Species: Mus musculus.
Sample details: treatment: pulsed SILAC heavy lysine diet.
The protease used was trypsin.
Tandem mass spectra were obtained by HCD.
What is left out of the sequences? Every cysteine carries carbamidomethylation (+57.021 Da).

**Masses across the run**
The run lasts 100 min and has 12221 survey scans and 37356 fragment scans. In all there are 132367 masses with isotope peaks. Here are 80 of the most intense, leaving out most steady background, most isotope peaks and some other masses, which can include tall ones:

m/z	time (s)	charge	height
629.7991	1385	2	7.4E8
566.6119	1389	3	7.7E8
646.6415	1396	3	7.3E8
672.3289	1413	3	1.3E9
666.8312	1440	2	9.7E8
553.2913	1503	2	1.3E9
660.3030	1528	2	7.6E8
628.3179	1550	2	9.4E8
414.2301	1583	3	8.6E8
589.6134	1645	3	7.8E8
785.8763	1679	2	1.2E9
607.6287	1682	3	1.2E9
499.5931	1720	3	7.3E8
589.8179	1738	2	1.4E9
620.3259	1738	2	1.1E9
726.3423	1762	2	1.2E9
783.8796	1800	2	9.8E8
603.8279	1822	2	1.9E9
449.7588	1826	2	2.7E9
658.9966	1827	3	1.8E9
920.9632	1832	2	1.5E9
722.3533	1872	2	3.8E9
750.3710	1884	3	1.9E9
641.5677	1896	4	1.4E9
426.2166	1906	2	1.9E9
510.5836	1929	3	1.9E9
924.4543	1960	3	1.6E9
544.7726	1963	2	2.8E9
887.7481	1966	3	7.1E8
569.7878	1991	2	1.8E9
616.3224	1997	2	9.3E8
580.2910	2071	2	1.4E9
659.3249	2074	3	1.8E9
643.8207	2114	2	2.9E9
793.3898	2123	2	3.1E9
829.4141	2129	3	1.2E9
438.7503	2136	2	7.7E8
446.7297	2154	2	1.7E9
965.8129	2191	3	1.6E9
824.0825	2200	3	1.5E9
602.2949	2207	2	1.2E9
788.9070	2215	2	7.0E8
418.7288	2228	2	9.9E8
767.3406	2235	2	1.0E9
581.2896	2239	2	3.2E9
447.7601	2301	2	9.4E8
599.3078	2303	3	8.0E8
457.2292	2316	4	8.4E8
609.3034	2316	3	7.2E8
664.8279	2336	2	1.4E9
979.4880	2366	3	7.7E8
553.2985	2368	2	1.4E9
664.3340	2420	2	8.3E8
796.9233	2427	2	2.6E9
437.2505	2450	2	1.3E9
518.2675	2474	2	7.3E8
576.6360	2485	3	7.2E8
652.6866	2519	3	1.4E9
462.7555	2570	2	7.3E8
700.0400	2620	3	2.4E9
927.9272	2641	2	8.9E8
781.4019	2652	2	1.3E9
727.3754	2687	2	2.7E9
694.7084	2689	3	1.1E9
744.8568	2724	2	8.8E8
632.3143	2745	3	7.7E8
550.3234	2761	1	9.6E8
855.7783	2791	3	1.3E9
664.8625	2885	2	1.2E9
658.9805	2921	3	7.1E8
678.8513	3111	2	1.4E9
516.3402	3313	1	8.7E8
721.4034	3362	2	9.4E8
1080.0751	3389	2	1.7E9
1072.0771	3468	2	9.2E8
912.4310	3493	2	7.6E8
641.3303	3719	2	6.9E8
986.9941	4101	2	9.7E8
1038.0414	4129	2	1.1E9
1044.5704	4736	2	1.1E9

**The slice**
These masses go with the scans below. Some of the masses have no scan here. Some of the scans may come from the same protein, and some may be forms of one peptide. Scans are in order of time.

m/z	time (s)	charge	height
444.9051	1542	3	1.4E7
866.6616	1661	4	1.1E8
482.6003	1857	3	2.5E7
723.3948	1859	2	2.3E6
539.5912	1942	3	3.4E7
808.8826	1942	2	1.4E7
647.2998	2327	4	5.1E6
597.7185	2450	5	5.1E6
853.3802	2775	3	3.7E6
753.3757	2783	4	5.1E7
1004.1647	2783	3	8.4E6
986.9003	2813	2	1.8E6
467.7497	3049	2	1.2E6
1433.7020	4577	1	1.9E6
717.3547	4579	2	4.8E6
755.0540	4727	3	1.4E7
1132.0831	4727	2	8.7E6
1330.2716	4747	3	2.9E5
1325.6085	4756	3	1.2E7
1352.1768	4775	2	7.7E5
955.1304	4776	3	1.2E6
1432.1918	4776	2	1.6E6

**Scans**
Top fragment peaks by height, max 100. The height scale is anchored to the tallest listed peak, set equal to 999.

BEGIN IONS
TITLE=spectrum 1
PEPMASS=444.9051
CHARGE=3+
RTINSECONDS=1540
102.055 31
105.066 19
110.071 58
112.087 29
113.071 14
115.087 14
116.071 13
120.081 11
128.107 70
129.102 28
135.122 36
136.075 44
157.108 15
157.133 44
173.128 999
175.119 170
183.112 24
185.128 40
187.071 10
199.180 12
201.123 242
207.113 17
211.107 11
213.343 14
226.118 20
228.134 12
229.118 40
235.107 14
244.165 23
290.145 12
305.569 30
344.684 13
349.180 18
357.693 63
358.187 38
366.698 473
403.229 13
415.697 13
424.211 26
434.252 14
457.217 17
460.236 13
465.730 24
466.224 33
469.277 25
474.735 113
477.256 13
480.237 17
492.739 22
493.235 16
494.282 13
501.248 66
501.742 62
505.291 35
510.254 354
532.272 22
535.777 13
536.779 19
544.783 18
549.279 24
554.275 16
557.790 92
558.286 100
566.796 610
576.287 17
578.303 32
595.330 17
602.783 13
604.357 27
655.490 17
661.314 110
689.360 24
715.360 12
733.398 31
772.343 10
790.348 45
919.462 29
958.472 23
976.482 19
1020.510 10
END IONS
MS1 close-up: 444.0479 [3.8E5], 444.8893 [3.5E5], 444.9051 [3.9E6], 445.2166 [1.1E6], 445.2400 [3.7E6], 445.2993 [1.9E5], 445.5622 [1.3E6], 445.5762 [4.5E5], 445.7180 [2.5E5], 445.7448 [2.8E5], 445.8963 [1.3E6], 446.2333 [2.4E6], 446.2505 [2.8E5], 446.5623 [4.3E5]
Possible sequences:
- SIIATDHTYRR	confident, 99%
Protein: Collagen alpha-1(VI) chain (Col6a1, Q04857)
Marked peaks: 110.071 -> immonium H, 112.087 -> immonium R-NH3, 136.075 -> immonium Y, 157.108 -> y1-H2O, 157.133 -> internal IA-CO, 173.128 -> a2, 175.119 -> y1, 183.112 -> b2-H2O, 185.128 -> internal IA, 201.123 -> b2, 357.693 -> y5-H2O++, 358.187 -> y5-NH3++, 366.698 -> y5++, 415.697 -> y6-NH3++, 424.211 -> y6++, 465.730 -> y7-H2O++, 466.224 -> y7-NH3++, 474.735 -> y7++, 477.256 -> y3-NH3, 492.739 -> b9-H2O++, 494.282 -> y3, 501.248 -> y8-H2O++, 501.742 -> b9++, 510.254 -> y8++, 557.790 -> y9-H2O++, 558.286 -> y9-NH3++, 566.796 -> y9++, 578.303 -> y4-NH3, 595.330 -> y4, 715.360 -> y5-NH3

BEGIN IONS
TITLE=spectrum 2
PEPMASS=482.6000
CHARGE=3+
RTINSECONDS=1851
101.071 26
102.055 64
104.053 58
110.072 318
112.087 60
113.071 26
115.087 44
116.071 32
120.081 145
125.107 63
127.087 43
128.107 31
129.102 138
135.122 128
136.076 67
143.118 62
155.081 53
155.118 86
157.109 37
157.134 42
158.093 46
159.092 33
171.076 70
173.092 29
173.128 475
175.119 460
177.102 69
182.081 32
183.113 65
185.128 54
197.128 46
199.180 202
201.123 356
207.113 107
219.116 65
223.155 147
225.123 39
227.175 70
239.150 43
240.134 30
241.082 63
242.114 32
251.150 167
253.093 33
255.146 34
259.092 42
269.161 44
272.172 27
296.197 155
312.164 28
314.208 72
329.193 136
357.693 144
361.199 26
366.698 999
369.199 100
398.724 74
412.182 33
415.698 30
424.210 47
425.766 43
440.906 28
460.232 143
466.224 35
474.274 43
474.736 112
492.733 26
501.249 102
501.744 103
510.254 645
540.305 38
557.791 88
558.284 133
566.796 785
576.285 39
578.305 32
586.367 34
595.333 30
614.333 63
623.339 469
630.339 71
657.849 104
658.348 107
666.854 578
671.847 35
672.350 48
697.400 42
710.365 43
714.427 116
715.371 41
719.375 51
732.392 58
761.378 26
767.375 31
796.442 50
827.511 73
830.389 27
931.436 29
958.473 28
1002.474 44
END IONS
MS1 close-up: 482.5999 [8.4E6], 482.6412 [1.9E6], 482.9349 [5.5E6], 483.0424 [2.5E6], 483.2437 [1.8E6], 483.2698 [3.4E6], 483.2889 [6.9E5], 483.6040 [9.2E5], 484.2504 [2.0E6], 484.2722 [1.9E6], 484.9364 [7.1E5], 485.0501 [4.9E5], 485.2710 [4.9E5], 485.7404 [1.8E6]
Against scan 1, this peptide measures about 113.08 Da heavier. Recurring here: that scan's y1, y4, y5++, y6++, y7++, y8++ and y9++. Moved by the same mass: that scan's b2 to 314.208 (b3 here).
Possible sequences:
- LSIIATDHTYRR	confident, 99%
Protein: Collagen alpha-1(VI) chain (Col6a1, Q04857)
Marked peaks: 110.072 -> immonium H, 112.087 -> immonium R-NH3, 136.076 -> immonium Y, 155.081 -> internal AT-H2O, 157.109 -> y1-H2O, 157.134 -> internal IA-CO, 158.093 -> y1-NH3, 173.092 -> internal AT, 173.128 -> a2, 175.119 -> y1, 183.113 -> b2-H2O, 185.128 -> internal IA, 199.180 -> internal II-CO, 201.123 -> b2, 227.175 -> internal II, 253.093 -> internal DH, 296.197 -> b3-H2O, 314.208 -> b3, 357.693 -> y5-H2O++, 366.698 -> y5++, 415.698 -> y6-NH3++, 424.210 -> y6++, 466.224 -> y7-NH3++, 474.736 -> y7++, 501.249 -> y8-H2O++, 501.744 -> y8-NH3++, 510.254 -> y8++, 557.791 -> y9-H2O++, 566.796 -> y9++, 578.305 -> y4-NH3, 595.333 -> y4, 614.333 -> y10-H2O++, 623.339 -> y10++, 657.849 -> y11-H2O++, 658.348 -> y11-NH3++, 666.854 -> y11++, 732.392 -> y5, 830.389 -> y6-NH3, 931.436 -> y7-NH3, 1002.474 -> y8-NH3

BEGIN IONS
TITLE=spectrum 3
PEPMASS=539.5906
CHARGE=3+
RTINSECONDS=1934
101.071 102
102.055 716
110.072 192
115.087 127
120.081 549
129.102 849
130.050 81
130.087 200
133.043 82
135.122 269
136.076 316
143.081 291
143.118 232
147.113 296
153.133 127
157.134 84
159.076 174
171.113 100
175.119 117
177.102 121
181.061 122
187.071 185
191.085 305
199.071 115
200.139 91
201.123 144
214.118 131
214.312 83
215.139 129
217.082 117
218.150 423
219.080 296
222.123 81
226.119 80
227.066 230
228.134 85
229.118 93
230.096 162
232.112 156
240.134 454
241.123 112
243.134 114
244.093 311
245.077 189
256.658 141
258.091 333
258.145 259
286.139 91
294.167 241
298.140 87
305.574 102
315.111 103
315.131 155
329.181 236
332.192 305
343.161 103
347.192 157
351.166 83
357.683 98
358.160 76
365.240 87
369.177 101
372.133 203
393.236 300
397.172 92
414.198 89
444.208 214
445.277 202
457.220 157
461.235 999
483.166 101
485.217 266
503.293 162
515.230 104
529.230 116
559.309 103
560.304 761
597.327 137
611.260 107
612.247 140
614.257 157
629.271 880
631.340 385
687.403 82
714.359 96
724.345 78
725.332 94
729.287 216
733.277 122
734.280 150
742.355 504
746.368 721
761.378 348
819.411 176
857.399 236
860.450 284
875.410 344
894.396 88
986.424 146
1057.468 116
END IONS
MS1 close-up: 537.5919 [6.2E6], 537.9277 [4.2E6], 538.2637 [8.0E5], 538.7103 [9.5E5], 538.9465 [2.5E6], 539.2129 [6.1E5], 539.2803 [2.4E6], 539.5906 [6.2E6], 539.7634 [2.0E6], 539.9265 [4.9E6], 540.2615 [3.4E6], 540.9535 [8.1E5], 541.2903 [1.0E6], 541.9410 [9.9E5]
Possible sequences:
- KEPCGGLEDAVNEAK	confident, 99%
Protein: Collagen alpha-1(VI) chain (Col6a1, Q04857)
Marked peaks: 102.055 -> immonium E, 129.102 -> y1-H2O, 130.087 -> y1-NH3, 133.043 -> immonium C(cam), 147.113 -> y1, 200.139 -> y2-H2O, 201.123 -> y2-NH3, 218.150 -> y2, 228.134 -> internal GGL, 240.134 -> b2-H2O, 258.145 -> b2, 286.139 -> internal DAV, 315.111 -> internal PCG, 315.131 -> internal NEA, 329.181 -> y3-H2O, 343.161 -> internal VNE, 347.192 -> y3, 358.160 -> internal LED, 372.133 -> internal PCGG, 414.198 -> internal AVNE, 444.208 -> y4-NH3, 461.235 -> y4, 485.217 -> internal PCGGL, 515.230 -> b4, 529.230 -> b10++, 560.304 -> y5, 611.260 -> b6-H2O, 612.247 -> b6-NH3, 614.257 -> internal PCGGLE, 629.271 -> b6, 631.340 -> y6, 714.359 -> a7, 724.345 -> b7-H2O, 725.332 -> b7-NH3, 742.355 -> b7, 746.368 -> y7, 857.399 -> y8-H2O, 875.410 -> y8, 986.424 -> b9, 1057.468 -> b10

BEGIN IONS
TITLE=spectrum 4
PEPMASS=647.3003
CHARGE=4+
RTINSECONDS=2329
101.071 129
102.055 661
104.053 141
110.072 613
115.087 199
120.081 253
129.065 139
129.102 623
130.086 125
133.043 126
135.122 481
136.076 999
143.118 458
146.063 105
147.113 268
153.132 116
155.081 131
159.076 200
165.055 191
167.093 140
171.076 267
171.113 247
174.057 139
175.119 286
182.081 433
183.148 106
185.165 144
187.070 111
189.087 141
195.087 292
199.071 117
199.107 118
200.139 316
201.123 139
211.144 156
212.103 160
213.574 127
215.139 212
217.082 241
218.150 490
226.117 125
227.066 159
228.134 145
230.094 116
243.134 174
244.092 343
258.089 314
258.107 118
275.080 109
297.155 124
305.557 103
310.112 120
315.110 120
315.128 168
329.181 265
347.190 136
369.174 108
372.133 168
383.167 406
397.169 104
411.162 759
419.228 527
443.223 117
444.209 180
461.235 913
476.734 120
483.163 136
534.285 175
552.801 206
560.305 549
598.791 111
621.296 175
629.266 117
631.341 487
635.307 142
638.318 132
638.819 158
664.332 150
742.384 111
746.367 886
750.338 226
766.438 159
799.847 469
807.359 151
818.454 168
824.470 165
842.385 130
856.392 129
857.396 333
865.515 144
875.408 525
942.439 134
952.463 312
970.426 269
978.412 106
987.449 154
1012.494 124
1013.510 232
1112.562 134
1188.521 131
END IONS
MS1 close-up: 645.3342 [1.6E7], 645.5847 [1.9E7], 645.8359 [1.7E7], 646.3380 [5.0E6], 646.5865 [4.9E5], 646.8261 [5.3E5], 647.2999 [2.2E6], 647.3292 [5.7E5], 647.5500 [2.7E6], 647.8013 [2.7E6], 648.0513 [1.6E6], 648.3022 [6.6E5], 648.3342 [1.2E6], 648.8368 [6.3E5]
Compared with scan 3, the neutral mass is about 969.42 Da heavier. The peaks in common include scan 3's y1, y2, y3, y4, y5, y6, y7 and y8.
Possible sequences:
- TDGHPLEGYKEPCGGLEDAVNEAK	confident, 99%
Protein: Collagen alpha-1(VI) chain (Col6a1, Q04857)
Marked peaks: 102.055 -> immonium E, 110.072 -> immonium H, 129.102 -> y1-H2O, 130.086 -> y1-NH3, 133.043 -> immonium C(cam), 136.076 -> immonium Y, 143.118 -> internal GL-CO, 147.113 -> y1, 159.076 -> internal EG-CO, 167.093 -> internal GH-CO, 171.113 -> internal GL, 183.148 -> internal PL-CO, 187.070 -> internal EG, 189.087 -> a2, 195.087 -> internal GH, 199.071 -> b2-H2O, 200.139 -> y2-H2O, 201.123 -> y2-NH3, 211.144 -> internal PL, 215.139 -> internal LE-CO, 217.082 -> b2, 218.150 -> y2, 228.134 -> internal GGL, 230.094 -> internal PC-CO, 243.134 -> internal LE, 244.092 -> internal NE, 258.089 -> internal PC, 275.080 -> internal CGG, 310.112 -> internal DGH, 315.110 -> internal PCG, 315.128 -> internal NEA, 329.181 -> y3-H2O, 347.190 -> y3, 372.133 -> internal PCGG, 383.167 -> a4, 411.162 -> b4, 443.223 -> y4-H2O, 444.209 -> y4-NH3, 461.235 -> y4, 560.305 -> y5, 621.296 -> b6, 631.341 -> y6, 746.367 -> y7, 750.338 -> b7, 799.847 -> b15++, 807.359 -> b8, 856.392 -> b16++, 857.396 -> y8-H2O, 875.408 -> y8, 970.426 -> b9

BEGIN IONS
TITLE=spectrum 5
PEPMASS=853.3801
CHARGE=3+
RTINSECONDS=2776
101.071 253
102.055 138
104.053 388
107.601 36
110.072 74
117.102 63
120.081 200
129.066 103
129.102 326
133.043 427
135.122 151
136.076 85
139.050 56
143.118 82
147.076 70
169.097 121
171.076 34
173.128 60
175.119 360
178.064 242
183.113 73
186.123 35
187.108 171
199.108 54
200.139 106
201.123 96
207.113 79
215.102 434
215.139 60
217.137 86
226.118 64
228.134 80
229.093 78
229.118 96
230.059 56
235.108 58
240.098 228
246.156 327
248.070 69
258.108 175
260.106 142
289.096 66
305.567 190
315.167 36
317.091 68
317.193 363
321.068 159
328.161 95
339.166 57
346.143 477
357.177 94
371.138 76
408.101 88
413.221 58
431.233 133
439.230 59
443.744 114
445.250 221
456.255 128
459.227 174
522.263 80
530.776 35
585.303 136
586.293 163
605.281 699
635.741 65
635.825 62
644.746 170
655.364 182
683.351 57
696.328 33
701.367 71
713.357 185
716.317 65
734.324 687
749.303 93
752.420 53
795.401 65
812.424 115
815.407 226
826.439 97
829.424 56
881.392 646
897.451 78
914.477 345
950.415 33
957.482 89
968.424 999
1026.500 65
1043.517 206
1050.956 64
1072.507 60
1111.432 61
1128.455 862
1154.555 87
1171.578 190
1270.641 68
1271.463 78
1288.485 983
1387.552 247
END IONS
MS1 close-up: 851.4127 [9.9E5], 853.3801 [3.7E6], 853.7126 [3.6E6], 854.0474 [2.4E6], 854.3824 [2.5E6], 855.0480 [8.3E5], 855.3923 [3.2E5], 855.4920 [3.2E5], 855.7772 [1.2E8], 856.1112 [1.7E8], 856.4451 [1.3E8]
Possible sequences:
- VDMIKNNVEQVCCSFECQAAR	confident, 99%
Protein: Collagen alpha-1(VI) chain (Col6a1, Q04857)
Marked peaks: 101.071 -> immonium Q, 102.055 -> immonium E, 104.053 -> immonium M, 120.081 -> immonium F, 133.043 -> immonium C(cam), 175.119 -> y1, 187.108 -> a2, 200.139 -> internal QV-CO, 201.123 -> internal VE-CO, 207.113 -> internal SF-CO, 215.102 -> b2, 228.134 -> internal QV, 229.093 -> internal NN, 229.118 -> internal VE, 230.059 -> internal CS-H2O, 235.108 -> internal SF, 240.098 -> internal EQ-H2O, 246.156 -> y2, 248.070 -> internal CS, 258.108 -> internal EQ, 260.106 -> internal VC, 289.096 -> internal CQ, 317.193 -> y3, 321.068 -> internal CC, 328.161 -> internal NNV, 339.166 -> internal VEQ-H2O, 346.143 -> b3, 357.177 -> internal VEQ, 408.101 -> internal CCS, 431.233 -> a4, 445.250 -> y4, 456.255 -> internal KNNV, 459.227 -> b4, 522.263 -> b9++, 586.293 -> b10++, 605.281 -> y5, 635.741 -> y10-H2O++, 635.825 -> b11++, 644.746 -> y10++, 683.351 -> b6-H2O, 701.367 -> b6, 716.317 -> y6-H2O, 734.324 -> y6, 749.303 -> y12-H2O++, 815.407 -> b7, 881.392 -> y7, 897.451 -> b8-NH3, 914.477 -> b8, 950.415 -> y8-H2O, 968.424 -> y8, 1026.500 -> b9-NH3, 1043.517 -> b9, 1111.432 -> y9-NH3, 1128.455 -> y9, 1154.555 -> b10-NH3, 1171.578 -> b10, 1270.641 -> b11, 1271.463 -> y10-NH3, 1288.485 -> y10, 1387.552 -> y11

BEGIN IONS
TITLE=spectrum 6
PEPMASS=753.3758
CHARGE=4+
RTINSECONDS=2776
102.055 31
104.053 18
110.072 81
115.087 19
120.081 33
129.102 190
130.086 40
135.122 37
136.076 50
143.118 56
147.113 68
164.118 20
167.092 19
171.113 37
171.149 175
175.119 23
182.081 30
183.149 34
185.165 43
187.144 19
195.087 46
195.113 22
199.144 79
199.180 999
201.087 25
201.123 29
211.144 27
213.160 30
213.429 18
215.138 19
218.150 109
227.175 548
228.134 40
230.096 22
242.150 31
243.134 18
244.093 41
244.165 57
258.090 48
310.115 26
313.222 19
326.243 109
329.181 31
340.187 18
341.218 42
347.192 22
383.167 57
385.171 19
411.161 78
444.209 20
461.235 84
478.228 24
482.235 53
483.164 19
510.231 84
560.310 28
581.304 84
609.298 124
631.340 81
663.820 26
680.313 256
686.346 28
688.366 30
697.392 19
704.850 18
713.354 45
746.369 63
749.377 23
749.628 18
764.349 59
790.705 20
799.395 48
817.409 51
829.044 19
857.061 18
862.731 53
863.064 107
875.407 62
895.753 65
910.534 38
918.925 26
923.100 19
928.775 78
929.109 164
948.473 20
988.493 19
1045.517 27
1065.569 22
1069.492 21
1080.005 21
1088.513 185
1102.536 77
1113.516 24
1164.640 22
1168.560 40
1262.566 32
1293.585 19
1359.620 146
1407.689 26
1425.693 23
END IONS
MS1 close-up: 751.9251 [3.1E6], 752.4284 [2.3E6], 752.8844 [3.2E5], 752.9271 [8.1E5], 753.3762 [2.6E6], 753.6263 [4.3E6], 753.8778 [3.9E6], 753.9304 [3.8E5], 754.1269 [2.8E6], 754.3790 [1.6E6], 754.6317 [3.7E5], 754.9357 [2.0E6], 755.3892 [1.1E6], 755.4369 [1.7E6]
Compared with scan 4, this peptide measures about 424.30 Da heavier. Shared peaks include scan 4's y1, y2, y3, y4, y6, y7 and y8.
Possible sequences:
- LIVVTDGHPLEGYKEPCGGLEDAVNEAK	confident, 99%
Protein: Collagen alpha-1(VI) chain (Col6a1, Q04857)
Marked peaks: 102.055 -> immonium E, 110.072 -> immonium H, 129.102 -> y1-H2O, 130.086 -> y1-NH3, 136.076 -> immonium Y, 143.118 -> internal GL-CO, 147.113 -> y1, 167.092 -> internal GH-CO, 171.113 -> internal GL, 171.149 -> internal VV-CO, 183.149 -> internal PL-CO, 185.165 -> internal IV-CO, 195.087 -> internal GH, 199.144 -> internal VV, 199.180 -> a2, 201.087 -> internal EA, 201.123 -> y2-NH3, 211.144 -> internal PL, 213.160 -> internal IV, 215.138 -> internal LE-CO, 218.150 -> y2, 227.175 -> b2, 228.134 -> internal GGL, 230.096 -> internal PC-CO, 243.134 -> internal LE, 244.093 -> internal NE, 258.090 -> internal PC, 310.115 -> internal DGH, 326.243 -> b3, 329.181 -> y3-H2O, 340.187 -> internal PLE, 347.192 -> y3, 411.161 -> internal TDGH, 444.209 -> y4-NH3, 461.235 -> y4, 478.228 -> internal EGYK, 631.340 -> y6, 680.313 -> y13++, 688.366 -> internal PLEGYK, 746.369 -> y7, 790.705 -> y22+++, 829.044 -> y23+++, 862.731 -> y24+++, 863.064 -> y24+++ iso1, 875.407 -> y8, 895.753 -> y25+++, 918.925 -> y17++, 928.775 -> y26+++, 929.109 -> y26+++ iso1, 988.493 -> y9, 1045.517 -> y10, 1080.005 -> y20-NH3++, 1088.513 -> y20++, 1102.536 -> y11, 1262.566 -> y12, 1293.585 -> y24++, 1359.620 -> y13

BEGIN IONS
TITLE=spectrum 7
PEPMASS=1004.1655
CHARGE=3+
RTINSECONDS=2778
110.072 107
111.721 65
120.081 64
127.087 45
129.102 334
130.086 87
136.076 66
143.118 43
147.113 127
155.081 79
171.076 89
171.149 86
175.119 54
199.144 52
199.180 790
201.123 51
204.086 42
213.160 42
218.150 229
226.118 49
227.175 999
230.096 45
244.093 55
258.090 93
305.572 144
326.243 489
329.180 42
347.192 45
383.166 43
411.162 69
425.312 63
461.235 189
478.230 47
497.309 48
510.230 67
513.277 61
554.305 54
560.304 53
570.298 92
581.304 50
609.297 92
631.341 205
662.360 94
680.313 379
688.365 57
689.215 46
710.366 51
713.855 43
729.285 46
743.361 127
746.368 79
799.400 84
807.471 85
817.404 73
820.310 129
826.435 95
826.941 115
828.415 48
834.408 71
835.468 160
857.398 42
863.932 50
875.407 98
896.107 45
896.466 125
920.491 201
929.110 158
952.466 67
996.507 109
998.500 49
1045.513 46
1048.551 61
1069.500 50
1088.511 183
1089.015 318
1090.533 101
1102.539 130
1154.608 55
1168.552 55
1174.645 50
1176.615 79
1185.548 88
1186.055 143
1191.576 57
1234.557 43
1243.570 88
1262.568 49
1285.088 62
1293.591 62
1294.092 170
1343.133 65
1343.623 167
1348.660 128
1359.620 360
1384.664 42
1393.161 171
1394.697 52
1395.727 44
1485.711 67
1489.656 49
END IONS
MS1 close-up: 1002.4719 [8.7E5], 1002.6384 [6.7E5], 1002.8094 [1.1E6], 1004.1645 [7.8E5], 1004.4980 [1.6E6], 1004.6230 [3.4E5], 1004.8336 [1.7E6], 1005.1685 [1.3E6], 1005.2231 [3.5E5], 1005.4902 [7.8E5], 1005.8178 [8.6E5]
The same neutral mass as scan 6, in a different charge state and at about the same time. Recurring here: that scan's y8, y10, y11, y12, y13, y13++, y20++ and y24++.
Possible sequences:
- LIVVTDGHPLEGYKEPCGGLEDAVNEAK	confident, 99%
Protein: Collagen alpha-1(VI) chain (Col6a1, Q04857)
Marked peaks: 110.072 -> immonium H, 129.102 -> y1-H2O, 130.086 -> y1-NH3, 136.076 -> immonium Y, 147.113 -> y1, 171.149 -> internal VV-CO, 199.144 -> internal VV, 199.180 -> a2, 201.123 -> y2-NH3, 213.160 -> internal IV, 218.150 -> y2, 227.175 -> b2, 230.096 -> internal PC-CO, 244.093 -> internal NE, 258.090 -> internal PC, 326.243 -> b3, 329.180 -> y3-H2O, 347.192 -> y3, 411.162 -> internal TDGH, 425.312 -> b4, 461.235 -> y4, 478.230 -> internal EGYK, 560.304 -> y5, 631.341 -> y6, 680.313 -> y13++, 688.365 -> internal PLEGYK, 746.368 -> y7, 807.471 -> a8, 826.435 -> b15++, 826.941 -> b15++ iso1, 835.468 -> b8, 857.398 -> y8-H2O, 875.407 -> y8, 1045.513 -> y10, 1088.511 -> y20++, 1089.015 -> y20++ iso1, 1102.539 -> y11, 1174.645 -> b11, 1185.548 -> y22++, 1186.055 -> y22++ iso1, 1234.557 -> y23-NH3++, 1262.568 -> y12, 1285.088 -> y24-NH3++, 1293.591 -> y24++, 1294.092 -> y24++ iso1, 1343.133 -> y25++, 1343.623 -> y25++ iso1, 1359.620 -> y13

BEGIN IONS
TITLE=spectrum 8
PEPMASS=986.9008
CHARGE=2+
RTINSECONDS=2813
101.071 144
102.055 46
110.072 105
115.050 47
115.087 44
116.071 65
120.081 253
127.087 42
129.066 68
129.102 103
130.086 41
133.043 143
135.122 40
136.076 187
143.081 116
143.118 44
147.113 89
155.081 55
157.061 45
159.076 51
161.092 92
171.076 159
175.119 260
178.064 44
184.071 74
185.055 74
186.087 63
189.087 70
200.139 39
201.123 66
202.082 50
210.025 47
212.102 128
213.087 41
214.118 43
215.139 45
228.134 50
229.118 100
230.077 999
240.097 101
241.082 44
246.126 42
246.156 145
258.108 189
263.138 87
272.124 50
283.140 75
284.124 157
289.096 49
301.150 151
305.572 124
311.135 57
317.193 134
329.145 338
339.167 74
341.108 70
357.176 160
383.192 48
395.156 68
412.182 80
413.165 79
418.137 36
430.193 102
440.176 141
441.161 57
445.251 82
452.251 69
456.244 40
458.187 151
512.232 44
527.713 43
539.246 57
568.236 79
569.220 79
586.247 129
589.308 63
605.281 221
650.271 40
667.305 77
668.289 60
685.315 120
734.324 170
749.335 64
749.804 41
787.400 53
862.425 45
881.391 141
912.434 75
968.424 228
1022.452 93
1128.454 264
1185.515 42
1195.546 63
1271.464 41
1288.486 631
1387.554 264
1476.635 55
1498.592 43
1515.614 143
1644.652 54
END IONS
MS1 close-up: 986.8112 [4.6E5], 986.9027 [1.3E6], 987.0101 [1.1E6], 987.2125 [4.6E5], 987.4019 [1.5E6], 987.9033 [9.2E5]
Against scan 5, the neutral mass is about 585.33 Da lighter. Recurring here: scan 5's y4, y5, y6, y7, y8, y9, y10 and y11. Shifted by that mass: that scan's b7 to 230.077 (b2 here), b8 to 329.145 (b3 here), b9 to 458.187 (b4 here), b10 to 586.247 (b5 here), b11 to 685.315 (b6 here).
Possible sequences:
- NN[+0.9840]VEQVCCSFECQAAR	fairly confident, 85%
- N[+0.9840]NVEQVCCSFECQAAR	doubtful, 15%
Protein: Collagen alpha-1(VI) chain (Col6a1, Q04857)
Marked peaks (top candidate): 101.071 -> immonium Q, 102.055 -> immonium E, 115.087 -> internal AA-CO, 120.081 -> immonium F, 133.043 -> immonium C(cam), 143.081 -> internal AA, 175.119 -> y1, 200.139 -> internal QV-CO, 201.123 -> internal VE-CO, 202.082 -> a2, 228.134 -> internal QV, 229.118 -> internal VE, 230.077 -> b2, 240.097 -> internal EQ-H2O, 246.156 -> y2, 258.108 -> internal EQ, 289.096 -> internal CQ, 301.150 -> a3, 311.135 -> b3-H2O, 317.193 -> y3, 329.145 -> b3, 339.167 -> internal VEQ-H2O, 357.176 -> internal VEQ, 418.137 -> internal ECQ, 430.193 -> a4, 440.176 -> b4-H2O, 441.161 -> b4-NH3, 445.251 -> y4, 456.244 -> internal VEQV, 458.187 -> b4, 568.236 -> b5-H2O, 569.220 -> b5-NH3, 586.247 -> b5, 605.281 -> y5, 667.305 -> b6-H2O, 668.289 -> b6-NH3, 685.315 -> b6, 734.324 -> y6, 881.391 -> y7, 968.424 -> y8, 1128.454 -> y9, 1271.464 -> y10-NH3, 1288.486 -> y10, 1387.554 -> y11, 1498.592 -> y12-NH3, 1515.614 -> y12, 1644.652 -> y13

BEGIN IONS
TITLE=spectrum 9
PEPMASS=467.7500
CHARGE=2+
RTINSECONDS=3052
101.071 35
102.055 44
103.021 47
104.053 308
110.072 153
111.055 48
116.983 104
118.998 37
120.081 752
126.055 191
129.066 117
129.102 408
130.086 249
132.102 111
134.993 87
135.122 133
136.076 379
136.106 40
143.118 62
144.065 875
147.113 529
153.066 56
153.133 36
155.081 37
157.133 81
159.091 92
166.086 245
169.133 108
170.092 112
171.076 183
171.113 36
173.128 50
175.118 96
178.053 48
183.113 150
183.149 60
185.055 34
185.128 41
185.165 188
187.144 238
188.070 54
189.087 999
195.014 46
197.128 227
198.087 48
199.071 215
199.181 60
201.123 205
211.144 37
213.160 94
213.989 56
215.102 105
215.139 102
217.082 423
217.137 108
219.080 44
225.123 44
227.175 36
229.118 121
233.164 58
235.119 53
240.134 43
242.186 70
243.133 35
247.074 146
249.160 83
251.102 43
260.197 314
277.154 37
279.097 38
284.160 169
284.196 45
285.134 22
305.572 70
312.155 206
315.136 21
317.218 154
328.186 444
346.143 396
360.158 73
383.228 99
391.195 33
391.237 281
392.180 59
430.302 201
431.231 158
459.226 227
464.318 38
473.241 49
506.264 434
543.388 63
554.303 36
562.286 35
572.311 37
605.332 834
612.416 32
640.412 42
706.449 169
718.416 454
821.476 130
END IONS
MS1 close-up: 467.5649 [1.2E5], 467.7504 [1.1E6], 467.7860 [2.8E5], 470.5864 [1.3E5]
Possible sequences:
- DTIVDMIK	confident, 99%
Protein: Collagen alpha-1(VI) chain (Col6a1, Q04857)
Marked peaks: 104.053 -> immonium M, 129.102 -> y1-H2O, 130.086 -> y1-NH3, 147.113 -> y1, 189.087 -> a2, 199.071 -> b2-H2O, 217.082 -> b2, 242.186 -> y2-H2O, 260.197 -> y2, 312.155 -> b3-H2O, 328.186 -> internal IVD, 346.143 -> internal VDM, 360.158 -> internal DMI, 391.237 -> y3, 459.226 -> internal IVDM, 506.264 -> y4, 605.332 -> y5, 718.416 -> y6

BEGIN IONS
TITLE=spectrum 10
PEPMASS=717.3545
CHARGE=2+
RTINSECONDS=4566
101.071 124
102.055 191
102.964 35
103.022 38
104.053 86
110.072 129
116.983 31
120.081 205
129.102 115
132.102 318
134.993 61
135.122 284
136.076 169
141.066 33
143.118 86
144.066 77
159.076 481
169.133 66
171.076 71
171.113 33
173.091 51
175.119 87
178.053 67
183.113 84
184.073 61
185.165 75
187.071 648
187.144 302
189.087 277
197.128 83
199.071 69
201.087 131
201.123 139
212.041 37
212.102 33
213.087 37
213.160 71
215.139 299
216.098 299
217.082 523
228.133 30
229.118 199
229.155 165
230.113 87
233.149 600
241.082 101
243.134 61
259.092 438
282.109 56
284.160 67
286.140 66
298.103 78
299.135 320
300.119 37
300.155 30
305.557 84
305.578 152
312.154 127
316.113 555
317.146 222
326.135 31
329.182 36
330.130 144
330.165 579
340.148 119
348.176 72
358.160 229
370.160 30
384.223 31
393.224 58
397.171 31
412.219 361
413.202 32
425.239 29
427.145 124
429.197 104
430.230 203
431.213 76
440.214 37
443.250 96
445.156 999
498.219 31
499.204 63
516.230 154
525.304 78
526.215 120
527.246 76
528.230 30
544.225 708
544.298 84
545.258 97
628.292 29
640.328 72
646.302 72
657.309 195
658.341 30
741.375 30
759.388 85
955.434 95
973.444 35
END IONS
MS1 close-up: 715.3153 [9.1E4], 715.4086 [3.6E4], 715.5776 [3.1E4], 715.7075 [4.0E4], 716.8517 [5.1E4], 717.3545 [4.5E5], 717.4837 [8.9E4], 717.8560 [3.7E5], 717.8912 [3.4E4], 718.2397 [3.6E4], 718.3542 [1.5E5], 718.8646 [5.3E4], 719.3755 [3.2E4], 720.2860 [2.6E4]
Possible sequences:
- DAEEVISQTIDTI	confident, 99%
Protein: Collagen alpha-1(VI) chain (Col6a1, Q04857)
Marked peaks: 101.071 -> immonium Q, 102.055 -> immonium E, 132.102 -> y1, 159.076 -> a2, 173.091 -> internal AE-CO, 183.113 -> internal IS-H2O, 185.165 -> internal VI-CO, 187.071 -> b2, 189.087 -> internal DT-CO, 199.071 -> internal DT-H2O, 201.087 -> internal AE, 201.123 -> internal IS, 212.102 -> internal QT-H2O, 213.160 -> internal VI, 215.139 -> y2-H2O, 216.098 -> internal SQ, 217.082 -> internal DT, 229.118 -> internal EV, 230.113 -> internal QT, 233.149 -> y2, 241.082 -> internal EE-H2O, 259.092 -> internal EE, 298.103 -> b3-H2O, 299.135 -> internal SQT-H2O, 316.113 -> b3, 317.146 -> internal SQT, 329.182 -> internal ISQ, 330.130 -> internal AEE, 330.165 -> y3-H2O, 340.148 -> internal EEV-H2O, 348.176 -> y3, 358.160 -> internal EEV, 427.145 -> b4-H2O, 429.197 -> internal AEEV, 430.230 -> internal ISQT, 431.213 -> internal TIDT, 443.250 -> y4-H2O, 445.156 -> b4, 516.230 -> a5, 526.215 -> b5-H2O, 544.225 -> b5, 544.298 -> y5-H2O, 657.309 -> b6, 759.388 -> y7-H2O, 955.434 -> b9-H2O, 973.444 -> b9

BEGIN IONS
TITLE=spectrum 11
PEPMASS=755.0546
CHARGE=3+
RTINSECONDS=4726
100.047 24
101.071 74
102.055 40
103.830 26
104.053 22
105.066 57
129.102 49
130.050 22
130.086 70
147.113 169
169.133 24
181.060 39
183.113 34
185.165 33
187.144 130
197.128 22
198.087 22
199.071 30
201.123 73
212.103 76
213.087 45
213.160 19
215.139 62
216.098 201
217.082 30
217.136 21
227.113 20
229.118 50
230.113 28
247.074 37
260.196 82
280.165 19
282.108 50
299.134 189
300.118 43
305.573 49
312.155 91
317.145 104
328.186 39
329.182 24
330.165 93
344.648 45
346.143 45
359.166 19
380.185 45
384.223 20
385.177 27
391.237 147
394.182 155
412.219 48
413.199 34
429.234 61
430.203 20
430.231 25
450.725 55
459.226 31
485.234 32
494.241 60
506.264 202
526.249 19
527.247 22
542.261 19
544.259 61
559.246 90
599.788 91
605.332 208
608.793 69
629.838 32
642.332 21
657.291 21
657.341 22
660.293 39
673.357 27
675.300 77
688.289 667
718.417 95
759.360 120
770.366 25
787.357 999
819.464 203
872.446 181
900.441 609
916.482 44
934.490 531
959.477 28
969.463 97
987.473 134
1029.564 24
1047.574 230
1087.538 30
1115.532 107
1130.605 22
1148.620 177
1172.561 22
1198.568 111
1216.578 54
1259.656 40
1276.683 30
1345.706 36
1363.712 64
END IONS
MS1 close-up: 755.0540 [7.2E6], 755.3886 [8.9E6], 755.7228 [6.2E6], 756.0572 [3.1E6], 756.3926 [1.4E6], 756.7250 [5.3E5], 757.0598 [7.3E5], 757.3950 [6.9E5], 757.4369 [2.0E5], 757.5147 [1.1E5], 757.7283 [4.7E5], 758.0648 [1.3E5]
Against scan 9, the neutral mass is about 1328.66 Da heavier. Recurring here: that scan's y1, y2, y3, y4, y5 and y6.
Possible sequences:
- SRDAEEVISQTIDTIVDMIK	confident, 99%
Protein: Collagen alpha-1(VI) chain (Col6a1, Q04857)
Marked peaks: 101.071 -> immonium Q, 102.055 -> immonium E, 104.053 -> immonium M, 129.102 -> y1-H2O, 130.086 -> y1-NH3, 147.113 -> y1, 183.113 -> internal IS-H2O, 185.165 -> internal VI-CO, 187.144 -> internal TI-CO, 197.128 -> internal TI-H2O, 198.087 -> internal SQ-H2O, 199.071 -> internal DT-H2O, 201.123 -> internal IS, 212.103 -> internal QT-H2O, 213.160 -> internal VI, 215.139 -> internal TI, 216.098 -> internal SQ, 217.082 -> internal DT, 227.113 -> b2-NH3, 229.118 -> internal EV, 230.113 -> internal QT, 247.074 -> internal DM, 260.196 -> y2, 299.134 -> internal SQT-H2O, 312.155 -> internal TID-H2O, 317.145 -> internal SQT, 328.186 -> internal IVD, 329.182 -> internal ISQ, 330.165 -> internal TID, 344.648 -> b6++, 346.143 -> internal VDM, 359.166 -> b3, 385.177 -> b7-H2O++, 391.237 -> y3, 394.182 -> b7++, 429.234 -> internal EVIS, 430.203 -> b4, 430.231 -> internal ISQT, 450.725 -> b8++, 459.226 -> internal IVDM, 485.234 -> b9-H2O++, 494.241 -> b9++, 506.264 -> y4, 559.246 -> b5, 599.788 -> b11-H2O++, 605.332 -> y5, 608.793 -> b11++, 629.838 -> y11-H2O++, 660.293 -> a6, 673.357 -> y12-H2O++, 688.289 -> b6, 718.417 -> y6, 759.360 -> a7, 787.357 -> b7, 819.464 -> y7, 872.446 -> a8, 900.441 -> b8, 916.482 -> y8-H2O, 934.490 -> y8, 959.477 -> a9, 969.463 -> b9-H2O, 987.473 -> b9, 1029.564 -> y9-H2O, 1047.574 -> y9, 1087.538 -> a10, 1115.532 -> b10, 1130.605 -> y10-H2O, 1148.620 -> y10, 1198.568 -> b11-H2O, 1216.578 -> b11, 1259.656 -> y11-NH3, 1276.683 -> y11, 1345.706 -> y12-H2O, 1363.712 -> y12

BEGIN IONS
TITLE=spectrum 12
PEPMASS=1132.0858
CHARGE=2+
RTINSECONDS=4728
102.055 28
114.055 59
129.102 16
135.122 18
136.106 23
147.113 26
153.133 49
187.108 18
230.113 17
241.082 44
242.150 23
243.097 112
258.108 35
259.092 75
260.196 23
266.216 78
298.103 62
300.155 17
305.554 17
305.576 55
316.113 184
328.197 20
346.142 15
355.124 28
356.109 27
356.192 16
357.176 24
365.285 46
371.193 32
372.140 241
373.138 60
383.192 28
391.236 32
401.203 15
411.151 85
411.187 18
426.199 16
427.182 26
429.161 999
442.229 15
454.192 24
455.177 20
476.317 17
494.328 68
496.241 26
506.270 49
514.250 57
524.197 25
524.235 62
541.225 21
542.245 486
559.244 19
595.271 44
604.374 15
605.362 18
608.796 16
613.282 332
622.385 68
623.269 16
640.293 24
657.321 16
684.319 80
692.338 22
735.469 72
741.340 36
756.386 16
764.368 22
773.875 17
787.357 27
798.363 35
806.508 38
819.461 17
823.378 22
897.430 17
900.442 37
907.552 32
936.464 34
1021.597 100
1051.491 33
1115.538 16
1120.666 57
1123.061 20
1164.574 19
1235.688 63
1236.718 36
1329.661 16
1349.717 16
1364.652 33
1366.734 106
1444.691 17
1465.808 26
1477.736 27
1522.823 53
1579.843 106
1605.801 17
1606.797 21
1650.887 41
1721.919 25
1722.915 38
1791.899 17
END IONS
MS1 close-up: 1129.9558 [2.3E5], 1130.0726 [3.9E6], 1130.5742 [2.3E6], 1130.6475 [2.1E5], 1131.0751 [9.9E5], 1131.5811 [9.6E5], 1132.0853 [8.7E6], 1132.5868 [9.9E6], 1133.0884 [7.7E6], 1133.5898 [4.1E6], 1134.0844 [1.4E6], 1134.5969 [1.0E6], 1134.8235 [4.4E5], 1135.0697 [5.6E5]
Same neutral mass as scan 11, in a different charge state and at about the same time. The peaks in common include that scan's b8, b10, b11++, y1, y2, y3, y4 and y7.
Possible sequences:
- SRDAEEVISQTIDTIVDMIK	fairly confident, 85%
- something else	doubtful, 15%
Protein: Collagen alpha-1(VI) chain (Col6a1, Q04857)
Marked peaks: 102.055 -> immonium E, 129.102 -> y1-H2O, 147.113 -> y1, 260.196 -> y2, 391.236 -> y3, 506.270 -> y4, 559.244 -> b5, 608.796 -> b11++, 764.368 -> b14-H2O++, 787.357 -> b7, 819.461 -> y7, 900.442 -> b8, 1115.538 -> b10, 1123.061 -> parent-H2O++, 1329.661 -> b12, 1444.691 -> b13

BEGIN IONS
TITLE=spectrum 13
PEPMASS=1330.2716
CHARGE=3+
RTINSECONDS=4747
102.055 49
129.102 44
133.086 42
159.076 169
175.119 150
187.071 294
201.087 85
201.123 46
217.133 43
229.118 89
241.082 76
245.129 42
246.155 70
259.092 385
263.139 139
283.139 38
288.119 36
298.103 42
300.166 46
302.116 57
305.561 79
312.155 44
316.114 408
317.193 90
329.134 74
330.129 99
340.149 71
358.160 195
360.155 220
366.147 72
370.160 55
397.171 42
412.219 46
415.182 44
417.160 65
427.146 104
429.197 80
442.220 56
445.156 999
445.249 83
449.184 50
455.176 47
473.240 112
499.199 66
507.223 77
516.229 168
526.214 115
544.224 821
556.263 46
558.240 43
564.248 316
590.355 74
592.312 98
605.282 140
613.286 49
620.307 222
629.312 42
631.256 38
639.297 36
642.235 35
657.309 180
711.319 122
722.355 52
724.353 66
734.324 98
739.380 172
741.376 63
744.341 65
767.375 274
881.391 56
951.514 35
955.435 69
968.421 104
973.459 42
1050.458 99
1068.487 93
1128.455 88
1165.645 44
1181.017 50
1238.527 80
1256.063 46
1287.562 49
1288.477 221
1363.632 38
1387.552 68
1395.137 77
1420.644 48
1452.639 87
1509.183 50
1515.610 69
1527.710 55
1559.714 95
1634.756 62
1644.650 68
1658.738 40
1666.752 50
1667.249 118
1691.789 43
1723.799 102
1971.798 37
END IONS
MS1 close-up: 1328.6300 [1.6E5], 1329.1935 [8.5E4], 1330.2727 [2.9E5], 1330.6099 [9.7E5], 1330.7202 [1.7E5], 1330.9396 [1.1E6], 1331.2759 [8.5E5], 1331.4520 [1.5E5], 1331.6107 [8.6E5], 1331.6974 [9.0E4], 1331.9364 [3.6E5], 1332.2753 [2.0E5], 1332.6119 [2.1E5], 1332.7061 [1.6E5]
Relative to scan 5, this peptide measures about 1430.67 Da heavier. The peaks in common include scan 5's y4, y5, y6, y7, y8, y9, y10 and y11.
Possible sequences:
- DAEEVISQTIDTIVDM[+15.9949]IKNNVEQVCCSFECQAAR	confident, 99%
Protein: Collagen alpha-1(VI) chain (Col6a1, Q04857)
Marked peaks: 102.055 -> immonium E, 159.076 -> a2, 175.119 -> y1, 187.071 -> b2, 201.087 -> internal AE, 201.123 -> internal IS, 229.118 -> internal EV, 241.082 -> internal EE-H2O, 246.155 -> y2, 259.092 -> internal EE, 288.119 -> a3, 298.103 -> b3-H2O, 300.166 -> y3-NH3, 316.114 -> b3, 317.193 -> y3, 330.129 -> internal AEE, 340.149 -> internal EEV-H2O, 358.160 -> internal EEV, 417.160 -> a4, 427.146 -> b4-H2O, 429.197 -> internal AEEV, 445.156 -> b4, 445.249 -> y4, 516.229 -> a5, 526.214 -> b5-H2O, 544.224 -> b5, 605.282 -> y5, 629.312 -> a6, 639.297 -> b6-H2O, 657.309 -> b6, 734.324 -> y6, 744.341 -> b7, 881.391 -> y7, 955.435 -> b9-H2O, 968.421 -> y8, 1050.458 -> y17++, 1128.455 -> y9, 1287.562 -> y21++, 1288.477 -> y10, 1387.552 -> y11, 1515.610 -> y12, 1634.756 -> y28-CH4SO++, 1644.650 -> y13, 1666.752 -> y28++, 1667.249 -> y28++ iso1, 1971.798 -> y16

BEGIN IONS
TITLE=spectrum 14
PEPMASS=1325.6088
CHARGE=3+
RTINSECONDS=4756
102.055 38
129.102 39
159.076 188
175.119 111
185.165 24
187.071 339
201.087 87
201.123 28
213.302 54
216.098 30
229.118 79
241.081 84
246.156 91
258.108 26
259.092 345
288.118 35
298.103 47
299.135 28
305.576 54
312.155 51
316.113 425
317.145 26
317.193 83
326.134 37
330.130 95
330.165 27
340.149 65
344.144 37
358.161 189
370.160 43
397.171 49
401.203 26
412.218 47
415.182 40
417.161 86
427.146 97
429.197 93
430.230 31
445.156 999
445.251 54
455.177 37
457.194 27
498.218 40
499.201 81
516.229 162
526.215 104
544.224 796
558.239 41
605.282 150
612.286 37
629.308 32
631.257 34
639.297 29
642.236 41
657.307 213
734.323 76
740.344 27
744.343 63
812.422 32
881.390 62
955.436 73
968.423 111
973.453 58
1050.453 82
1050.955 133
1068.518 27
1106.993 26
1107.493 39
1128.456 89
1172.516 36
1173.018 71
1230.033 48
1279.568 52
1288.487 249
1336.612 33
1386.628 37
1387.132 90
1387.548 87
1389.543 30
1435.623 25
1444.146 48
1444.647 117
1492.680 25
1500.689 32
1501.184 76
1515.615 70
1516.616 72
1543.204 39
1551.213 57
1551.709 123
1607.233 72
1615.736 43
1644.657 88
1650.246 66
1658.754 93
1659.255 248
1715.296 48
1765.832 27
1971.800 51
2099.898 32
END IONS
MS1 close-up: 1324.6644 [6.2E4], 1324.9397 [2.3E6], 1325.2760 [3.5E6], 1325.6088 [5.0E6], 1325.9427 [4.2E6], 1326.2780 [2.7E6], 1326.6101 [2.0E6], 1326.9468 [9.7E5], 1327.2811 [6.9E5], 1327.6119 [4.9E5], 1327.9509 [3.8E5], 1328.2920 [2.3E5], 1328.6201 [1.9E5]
Possible sequences:
- DAEEVISQTIDTIVDMIKNNVEQVCCSFECQAAR picked at isotope +2	confident, 99%
Protein: Collagen alpha-1(VI) chain (Col6a1, Q04857)
Marked peaks: 102.055 -> immonium E, 159.076 -> a2, 175.119 -> y1, 187.071 -> b2, 201.087 -> internal AE, 201.123 -> internal IS, 216.098 -> internal SQ, 229.118 -> internal EV, 241.081 -> internal EE-H2O, 246.156 -> y2, 258.108 -> internal EQ, 259.092 -> internal EE, 288.118 -> a3, 298.103 -> b3-H2O, 299.135 -> internal SQT-H2O, 312.155 -> internal TID-H2O, 316.113 -> b3, 317.145 -> internal SQT, 317.193 -> y3, 330.130 -> internal AEE, 330.165 -> internal TID, 340.149 -> internal EEV-H2O, 358.161 -> internal EEV, 417.161 -> a4, 427.146 -> b4-H2O, 429.197 -> internal AEEV, 430.230 -> internal ISQT, 445.156 -> b4, 445.251 -> y4, 516.229 -> a5, 526.215 -> b5-H2O, 544.224 -> b5, 605.282 -> y5, 639.297 -> b6-H2O, 657.307 -> b6, 734.323 -> y6, 744.343 -> b7, 881.390 -> y7, 955.436 -> b9-H2O, 968.423 -> y8, 973.453 -> b9, 1050.453 -> y17++, 1050.955 -> y17++ iso1, 1068.518 -> b10-H2O, 1106.993 -> y18++, 1107.493 -> y18++ iso1, 1128.456 -> y9, 1172.516 -> y19++, 1173.018 -> y19++ iso1, 1230.033 -> y20++, 1279.568 -> y21++, 1288.487 -> y10, 1386.628 -> y23++, 1387.132 -> y23++ iso1, 1387.548 -> y11, 1435.623 -> y24-NH3++, 1444.146 -> y24++, 1444.647 -> y24++ iso1, 1500.689 -> y25++, 1501.184 -> y25++ iso1, 1515.615 -> y12, 1516.616 -> y12 iso1, 1551.213 -> y26++, 1551.709 -> y26++ iso1, 1644.657 -> y13, 1650.246 -> y28-NH3++, 1658.754 -> y28++, 1659.255 -> y28++ iso1, 1715.296 -> y29++, 1971.800 -> y16, 2099.898 -> y17

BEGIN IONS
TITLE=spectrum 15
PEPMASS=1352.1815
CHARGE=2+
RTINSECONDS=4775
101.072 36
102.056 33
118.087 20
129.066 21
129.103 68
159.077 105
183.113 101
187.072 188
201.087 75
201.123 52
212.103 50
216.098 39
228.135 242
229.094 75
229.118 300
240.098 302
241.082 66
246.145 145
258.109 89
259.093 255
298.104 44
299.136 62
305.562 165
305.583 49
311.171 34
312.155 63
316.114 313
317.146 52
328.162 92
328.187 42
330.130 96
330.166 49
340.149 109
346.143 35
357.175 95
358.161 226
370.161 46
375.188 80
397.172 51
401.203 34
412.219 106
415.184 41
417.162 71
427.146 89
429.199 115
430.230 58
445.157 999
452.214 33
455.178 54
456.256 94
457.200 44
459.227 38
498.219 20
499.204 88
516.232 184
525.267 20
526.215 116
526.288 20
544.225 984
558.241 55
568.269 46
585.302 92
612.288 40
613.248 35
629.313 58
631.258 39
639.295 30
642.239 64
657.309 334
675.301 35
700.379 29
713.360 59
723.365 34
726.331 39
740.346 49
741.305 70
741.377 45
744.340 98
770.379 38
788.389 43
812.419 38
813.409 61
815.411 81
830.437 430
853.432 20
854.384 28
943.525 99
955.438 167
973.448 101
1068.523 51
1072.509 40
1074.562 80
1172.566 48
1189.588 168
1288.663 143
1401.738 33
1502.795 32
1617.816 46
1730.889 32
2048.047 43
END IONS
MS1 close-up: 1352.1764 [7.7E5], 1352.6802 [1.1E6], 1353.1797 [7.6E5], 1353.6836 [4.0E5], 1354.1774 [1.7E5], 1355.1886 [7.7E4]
Against scan 10, this peptide measures about 1269.65 Da heavier. The peaks in common include scan 10's b2, b3, b4, b5, b6 and b9. Moved by the same mass: that scan's y1 to 1401.738 (y12 here), y2 to 1502.795 (y13 here), y3 to 1617.816 (y14 here).
Possible sequences:
- DAEEVISQTIDTIVDMIKNNVEQV	fairly confident, 90%
Protein: Collagen alpha-1(VI) chain (Col6a1, Q04857)
Marked peaks: 101.072 -> immonium Q, 102.056 -> immonium E, 118.087 -> y1, 159.077 -> a2, 183.113 -> internal IS-H2O, 187.072 -> b2, 201.087 -> internal AE, 201.123 -> internal IS, 216.098 -> internal SQ, 228.135 -> y2-H2O, 229.094 -> internal NN, 229.118 -> y2-NH3, 240.098 -> internal EQ-H2O, 241.082 -> internal EE-H2O, 246.145 -> y2, 258.109 -> internal EQ, 259.093 -> internal EE, 298.104 -> b3-H2O, 299.136 -> internal SQT-H2O, 312.155 -> internal TID-H2O, 316.114 -> b3, 317.146 -> internal SQT, 328.162 -> internal NNV, 328.187 -> internal IVD, 330.130 -> internal AEE, 330.166 -> internal TID, 346.143 -> internal VDM, 357.175 -> y3-H2O, 358.161 -> y3-NH3, 375.188 -> y3, 417.162 -> a4, 427.146 -> b4-H2O, 429.199 -> internal AEEV, 430.230 -> internal ISQT, 445.157 -> b4, 456.256 -> internal KNNV, 459.227 -> internal IVDM, 516.232 -> a5, 526.215 -> b5-H2O, 544.225 -> b5, 629.313 -> a6, 639.295 -> b6-H2O, 657.309 -> b6, 726.331 -> b7-H2O, 744.340 -> b7, 812.419 -> y7-H2O, 813.409 -> y7-NH3, 830.437 -> y7, 854.384 -> b8-H2O, 943.525 -> y8, 955.438 -> b9-H2O, 973.448 -> b9, 1068.523 -> b10-H2O, 1074.562 -> y9, 1172.566 -> y10-NH3, 1189.588 -> y10, 1288.663 -> y11, 1401.738 -> y12, 1502.795 -> y13, 1617.816 -> y14, 1730.889 -> y15

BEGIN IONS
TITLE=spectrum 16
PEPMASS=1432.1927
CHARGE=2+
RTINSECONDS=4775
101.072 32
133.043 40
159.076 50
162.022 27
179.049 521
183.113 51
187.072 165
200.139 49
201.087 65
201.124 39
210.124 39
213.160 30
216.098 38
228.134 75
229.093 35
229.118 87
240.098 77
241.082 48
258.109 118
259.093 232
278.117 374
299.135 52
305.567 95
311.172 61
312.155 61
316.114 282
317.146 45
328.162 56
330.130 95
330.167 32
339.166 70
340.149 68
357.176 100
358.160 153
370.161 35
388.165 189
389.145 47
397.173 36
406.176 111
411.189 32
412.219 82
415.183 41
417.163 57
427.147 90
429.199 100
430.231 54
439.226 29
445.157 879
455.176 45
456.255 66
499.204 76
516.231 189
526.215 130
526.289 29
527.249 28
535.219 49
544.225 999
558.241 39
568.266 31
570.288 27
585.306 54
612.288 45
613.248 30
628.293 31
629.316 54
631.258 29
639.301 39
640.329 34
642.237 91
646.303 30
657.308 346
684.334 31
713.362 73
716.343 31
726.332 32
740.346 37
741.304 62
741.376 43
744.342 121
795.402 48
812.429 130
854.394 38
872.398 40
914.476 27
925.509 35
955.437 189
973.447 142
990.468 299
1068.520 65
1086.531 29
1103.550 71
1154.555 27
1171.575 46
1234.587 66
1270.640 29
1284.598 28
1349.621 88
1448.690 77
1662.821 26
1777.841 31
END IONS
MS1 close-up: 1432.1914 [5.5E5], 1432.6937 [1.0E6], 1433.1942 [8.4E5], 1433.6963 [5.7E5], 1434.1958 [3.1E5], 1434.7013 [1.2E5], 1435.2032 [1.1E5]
Relative to scan 15, the neutral mass is about 160.02 Da heavier. The two peak together, so the shorter may have broken off the longer in the ion source. The peaks in common include that scan's b2, b3, b4, b5, b6, b7 and b9. Shifted by that mass: that scan's y1 to 278.117 (y2 here), y2 to 406.176 (y3 here), y3 to 535.219 (y4 here), y7 to 990.468 (y8 here), y8 to 1103.550 (y9 here).
Possible sequences:
- DAEEVISQTIDTIVDMIKNNVEQVC	confident, 99%
Protein: Collagen alpha-1(VI) chain (Col6a1, Q04857)
Marked peaks: 101.072 -> immonium Q, 133.043 -> immonium C(cam), 159.076 -> a2, 179.049 -> y1, 183.113 -> internal IS-H2O, 187.072 -> b2, 200.139 -> internal QV-CO, 201.087 -> internal AE, 201.124 -> internal IS, 213.160 -> internal VI, 216.098 -> internal SQ, 228.134 -> internal QV, 229.093 -> internal NN, 229.118 -> internal EV, 240.098 -> internal EQ-H2O, 241.082 -> internal EE-H2O, 258.109 -> internal EQ, 259.093 -> internal EE, 278.117 -> y2, 299.135 -> internal SQT-H2O, 312.155 -> internal TID-H2O, 316.114 -> b3, 317.146 -> internal SQT, 328.162 -> internal NNV, 330.130 -> internal AEE, 330.167 -> internal TID, 339.166 -> internal VEQ-H2O, 340.149 -> internal EEV-H2O, 357.176 -> internal VEQ, 358.160 -> internal EEV, 388.165 -> y3-H2O, 389.145 -> y3-NH3, 406.176 -> y3, 417.163 -> a4, 427.147 -> b4-H2O, 429.199 -> internal AEEV, 430.231 -> internal ISQT, 445.157 -> b4, 456.255 -> internal KNNV, 516.231 -> a5, 526.215 -> b5-H2O, 535.219 -> y4, 544.225 -> b5, 629.316 -> a6, 639.301 -> b6-H2O, 657.308 -> b6, 716.343 -> a7, 726.332 -> b7-H2O, 744.342 -> b7, 854.394 -> b8-H2O, 872.398 -> b8, 955.437 -> b9-H2O, 973.447 -> b9, 990.468 -> y8, 1068.520 -> b10-H2O, 1086.531 -> b10, 1103.550 -> y9, 1234.587 -> y10, 1284.598 -> b12-H2O, 1349.621 -> y11, 1448.690 -> y12, 1662.821 -> y14, 1777.841 -> y15

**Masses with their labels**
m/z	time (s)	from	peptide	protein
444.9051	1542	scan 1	SIIATDHTYRR	Col6a1
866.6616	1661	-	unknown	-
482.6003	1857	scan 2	LSIIATDHTYRR	Col6a1
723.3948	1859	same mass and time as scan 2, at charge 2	LSIIATDHTYRR	Col6a1
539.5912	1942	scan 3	KEPCGGLEDAVNEAK	Col6a1
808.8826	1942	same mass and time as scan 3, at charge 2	KEPCGGLEDAVNEAK	Col6a1
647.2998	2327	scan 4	TDGHPLEGYKEPCGGLEDAVNEAK	Col6a1
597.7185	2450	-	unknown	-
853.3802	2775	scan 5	VDMIKNNVEQVCCSFECQAAR	Col6a1
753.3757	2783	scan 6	LIVVTDGHPLEGYKEPCGGLEDAVNEAK	Col6a1
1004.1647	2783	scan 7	LIVVTDGHPLEGYKEPCGGLEDAVNEAK	Col6a1
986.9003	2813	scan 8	NN[+0.9840]VEQVCCSFECQAAR (site uncertain)	Col6a1
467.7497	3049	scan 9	DTIVDMIK	Col6a1
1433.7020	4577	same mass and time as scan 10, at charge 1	DAEEVISQTIDTI	Col6a1
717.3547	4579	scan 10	DAEEVISQTIDTI	Col6a1
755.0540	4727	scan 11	SRDAEEVISQTIDTIVDMIK	Col6a1
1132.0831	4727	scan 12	SRDAEEVISQTIDTIVDMIK	Col6a1
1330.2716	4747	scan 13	DAEEVISQTIDTIVDM[+15.9949]IKNNVEQVCCSFECQAAR	Col6a1
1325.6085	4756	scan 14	DAEEVISQTIDTIVDMIKNNVEQVCCSFECQAAR picked at isotope +2	Col6a1
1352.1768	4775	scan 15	DAEEVISQTIDTIVDMIKNNVEQV	Col6a1
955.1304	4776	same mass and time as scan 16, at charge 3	DAEEVISQTIDTIVDMIKNNVEQVC	Col6a1
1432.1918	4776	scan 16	DAEEVISQTIDTIVDMIKNNVEQVC	Col6a1

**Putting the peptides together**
- Scans 1, 2, 3, 4, 5, 6, 7, 8, 9, 10, 11, 12, 13, 14, 15 and 16: 13 peptides of Collagen alpha-1(VI) chain (Col6a1, Q04857). These scans cover residues 152-179, 199-210 and 220-255 of its 1025 residues.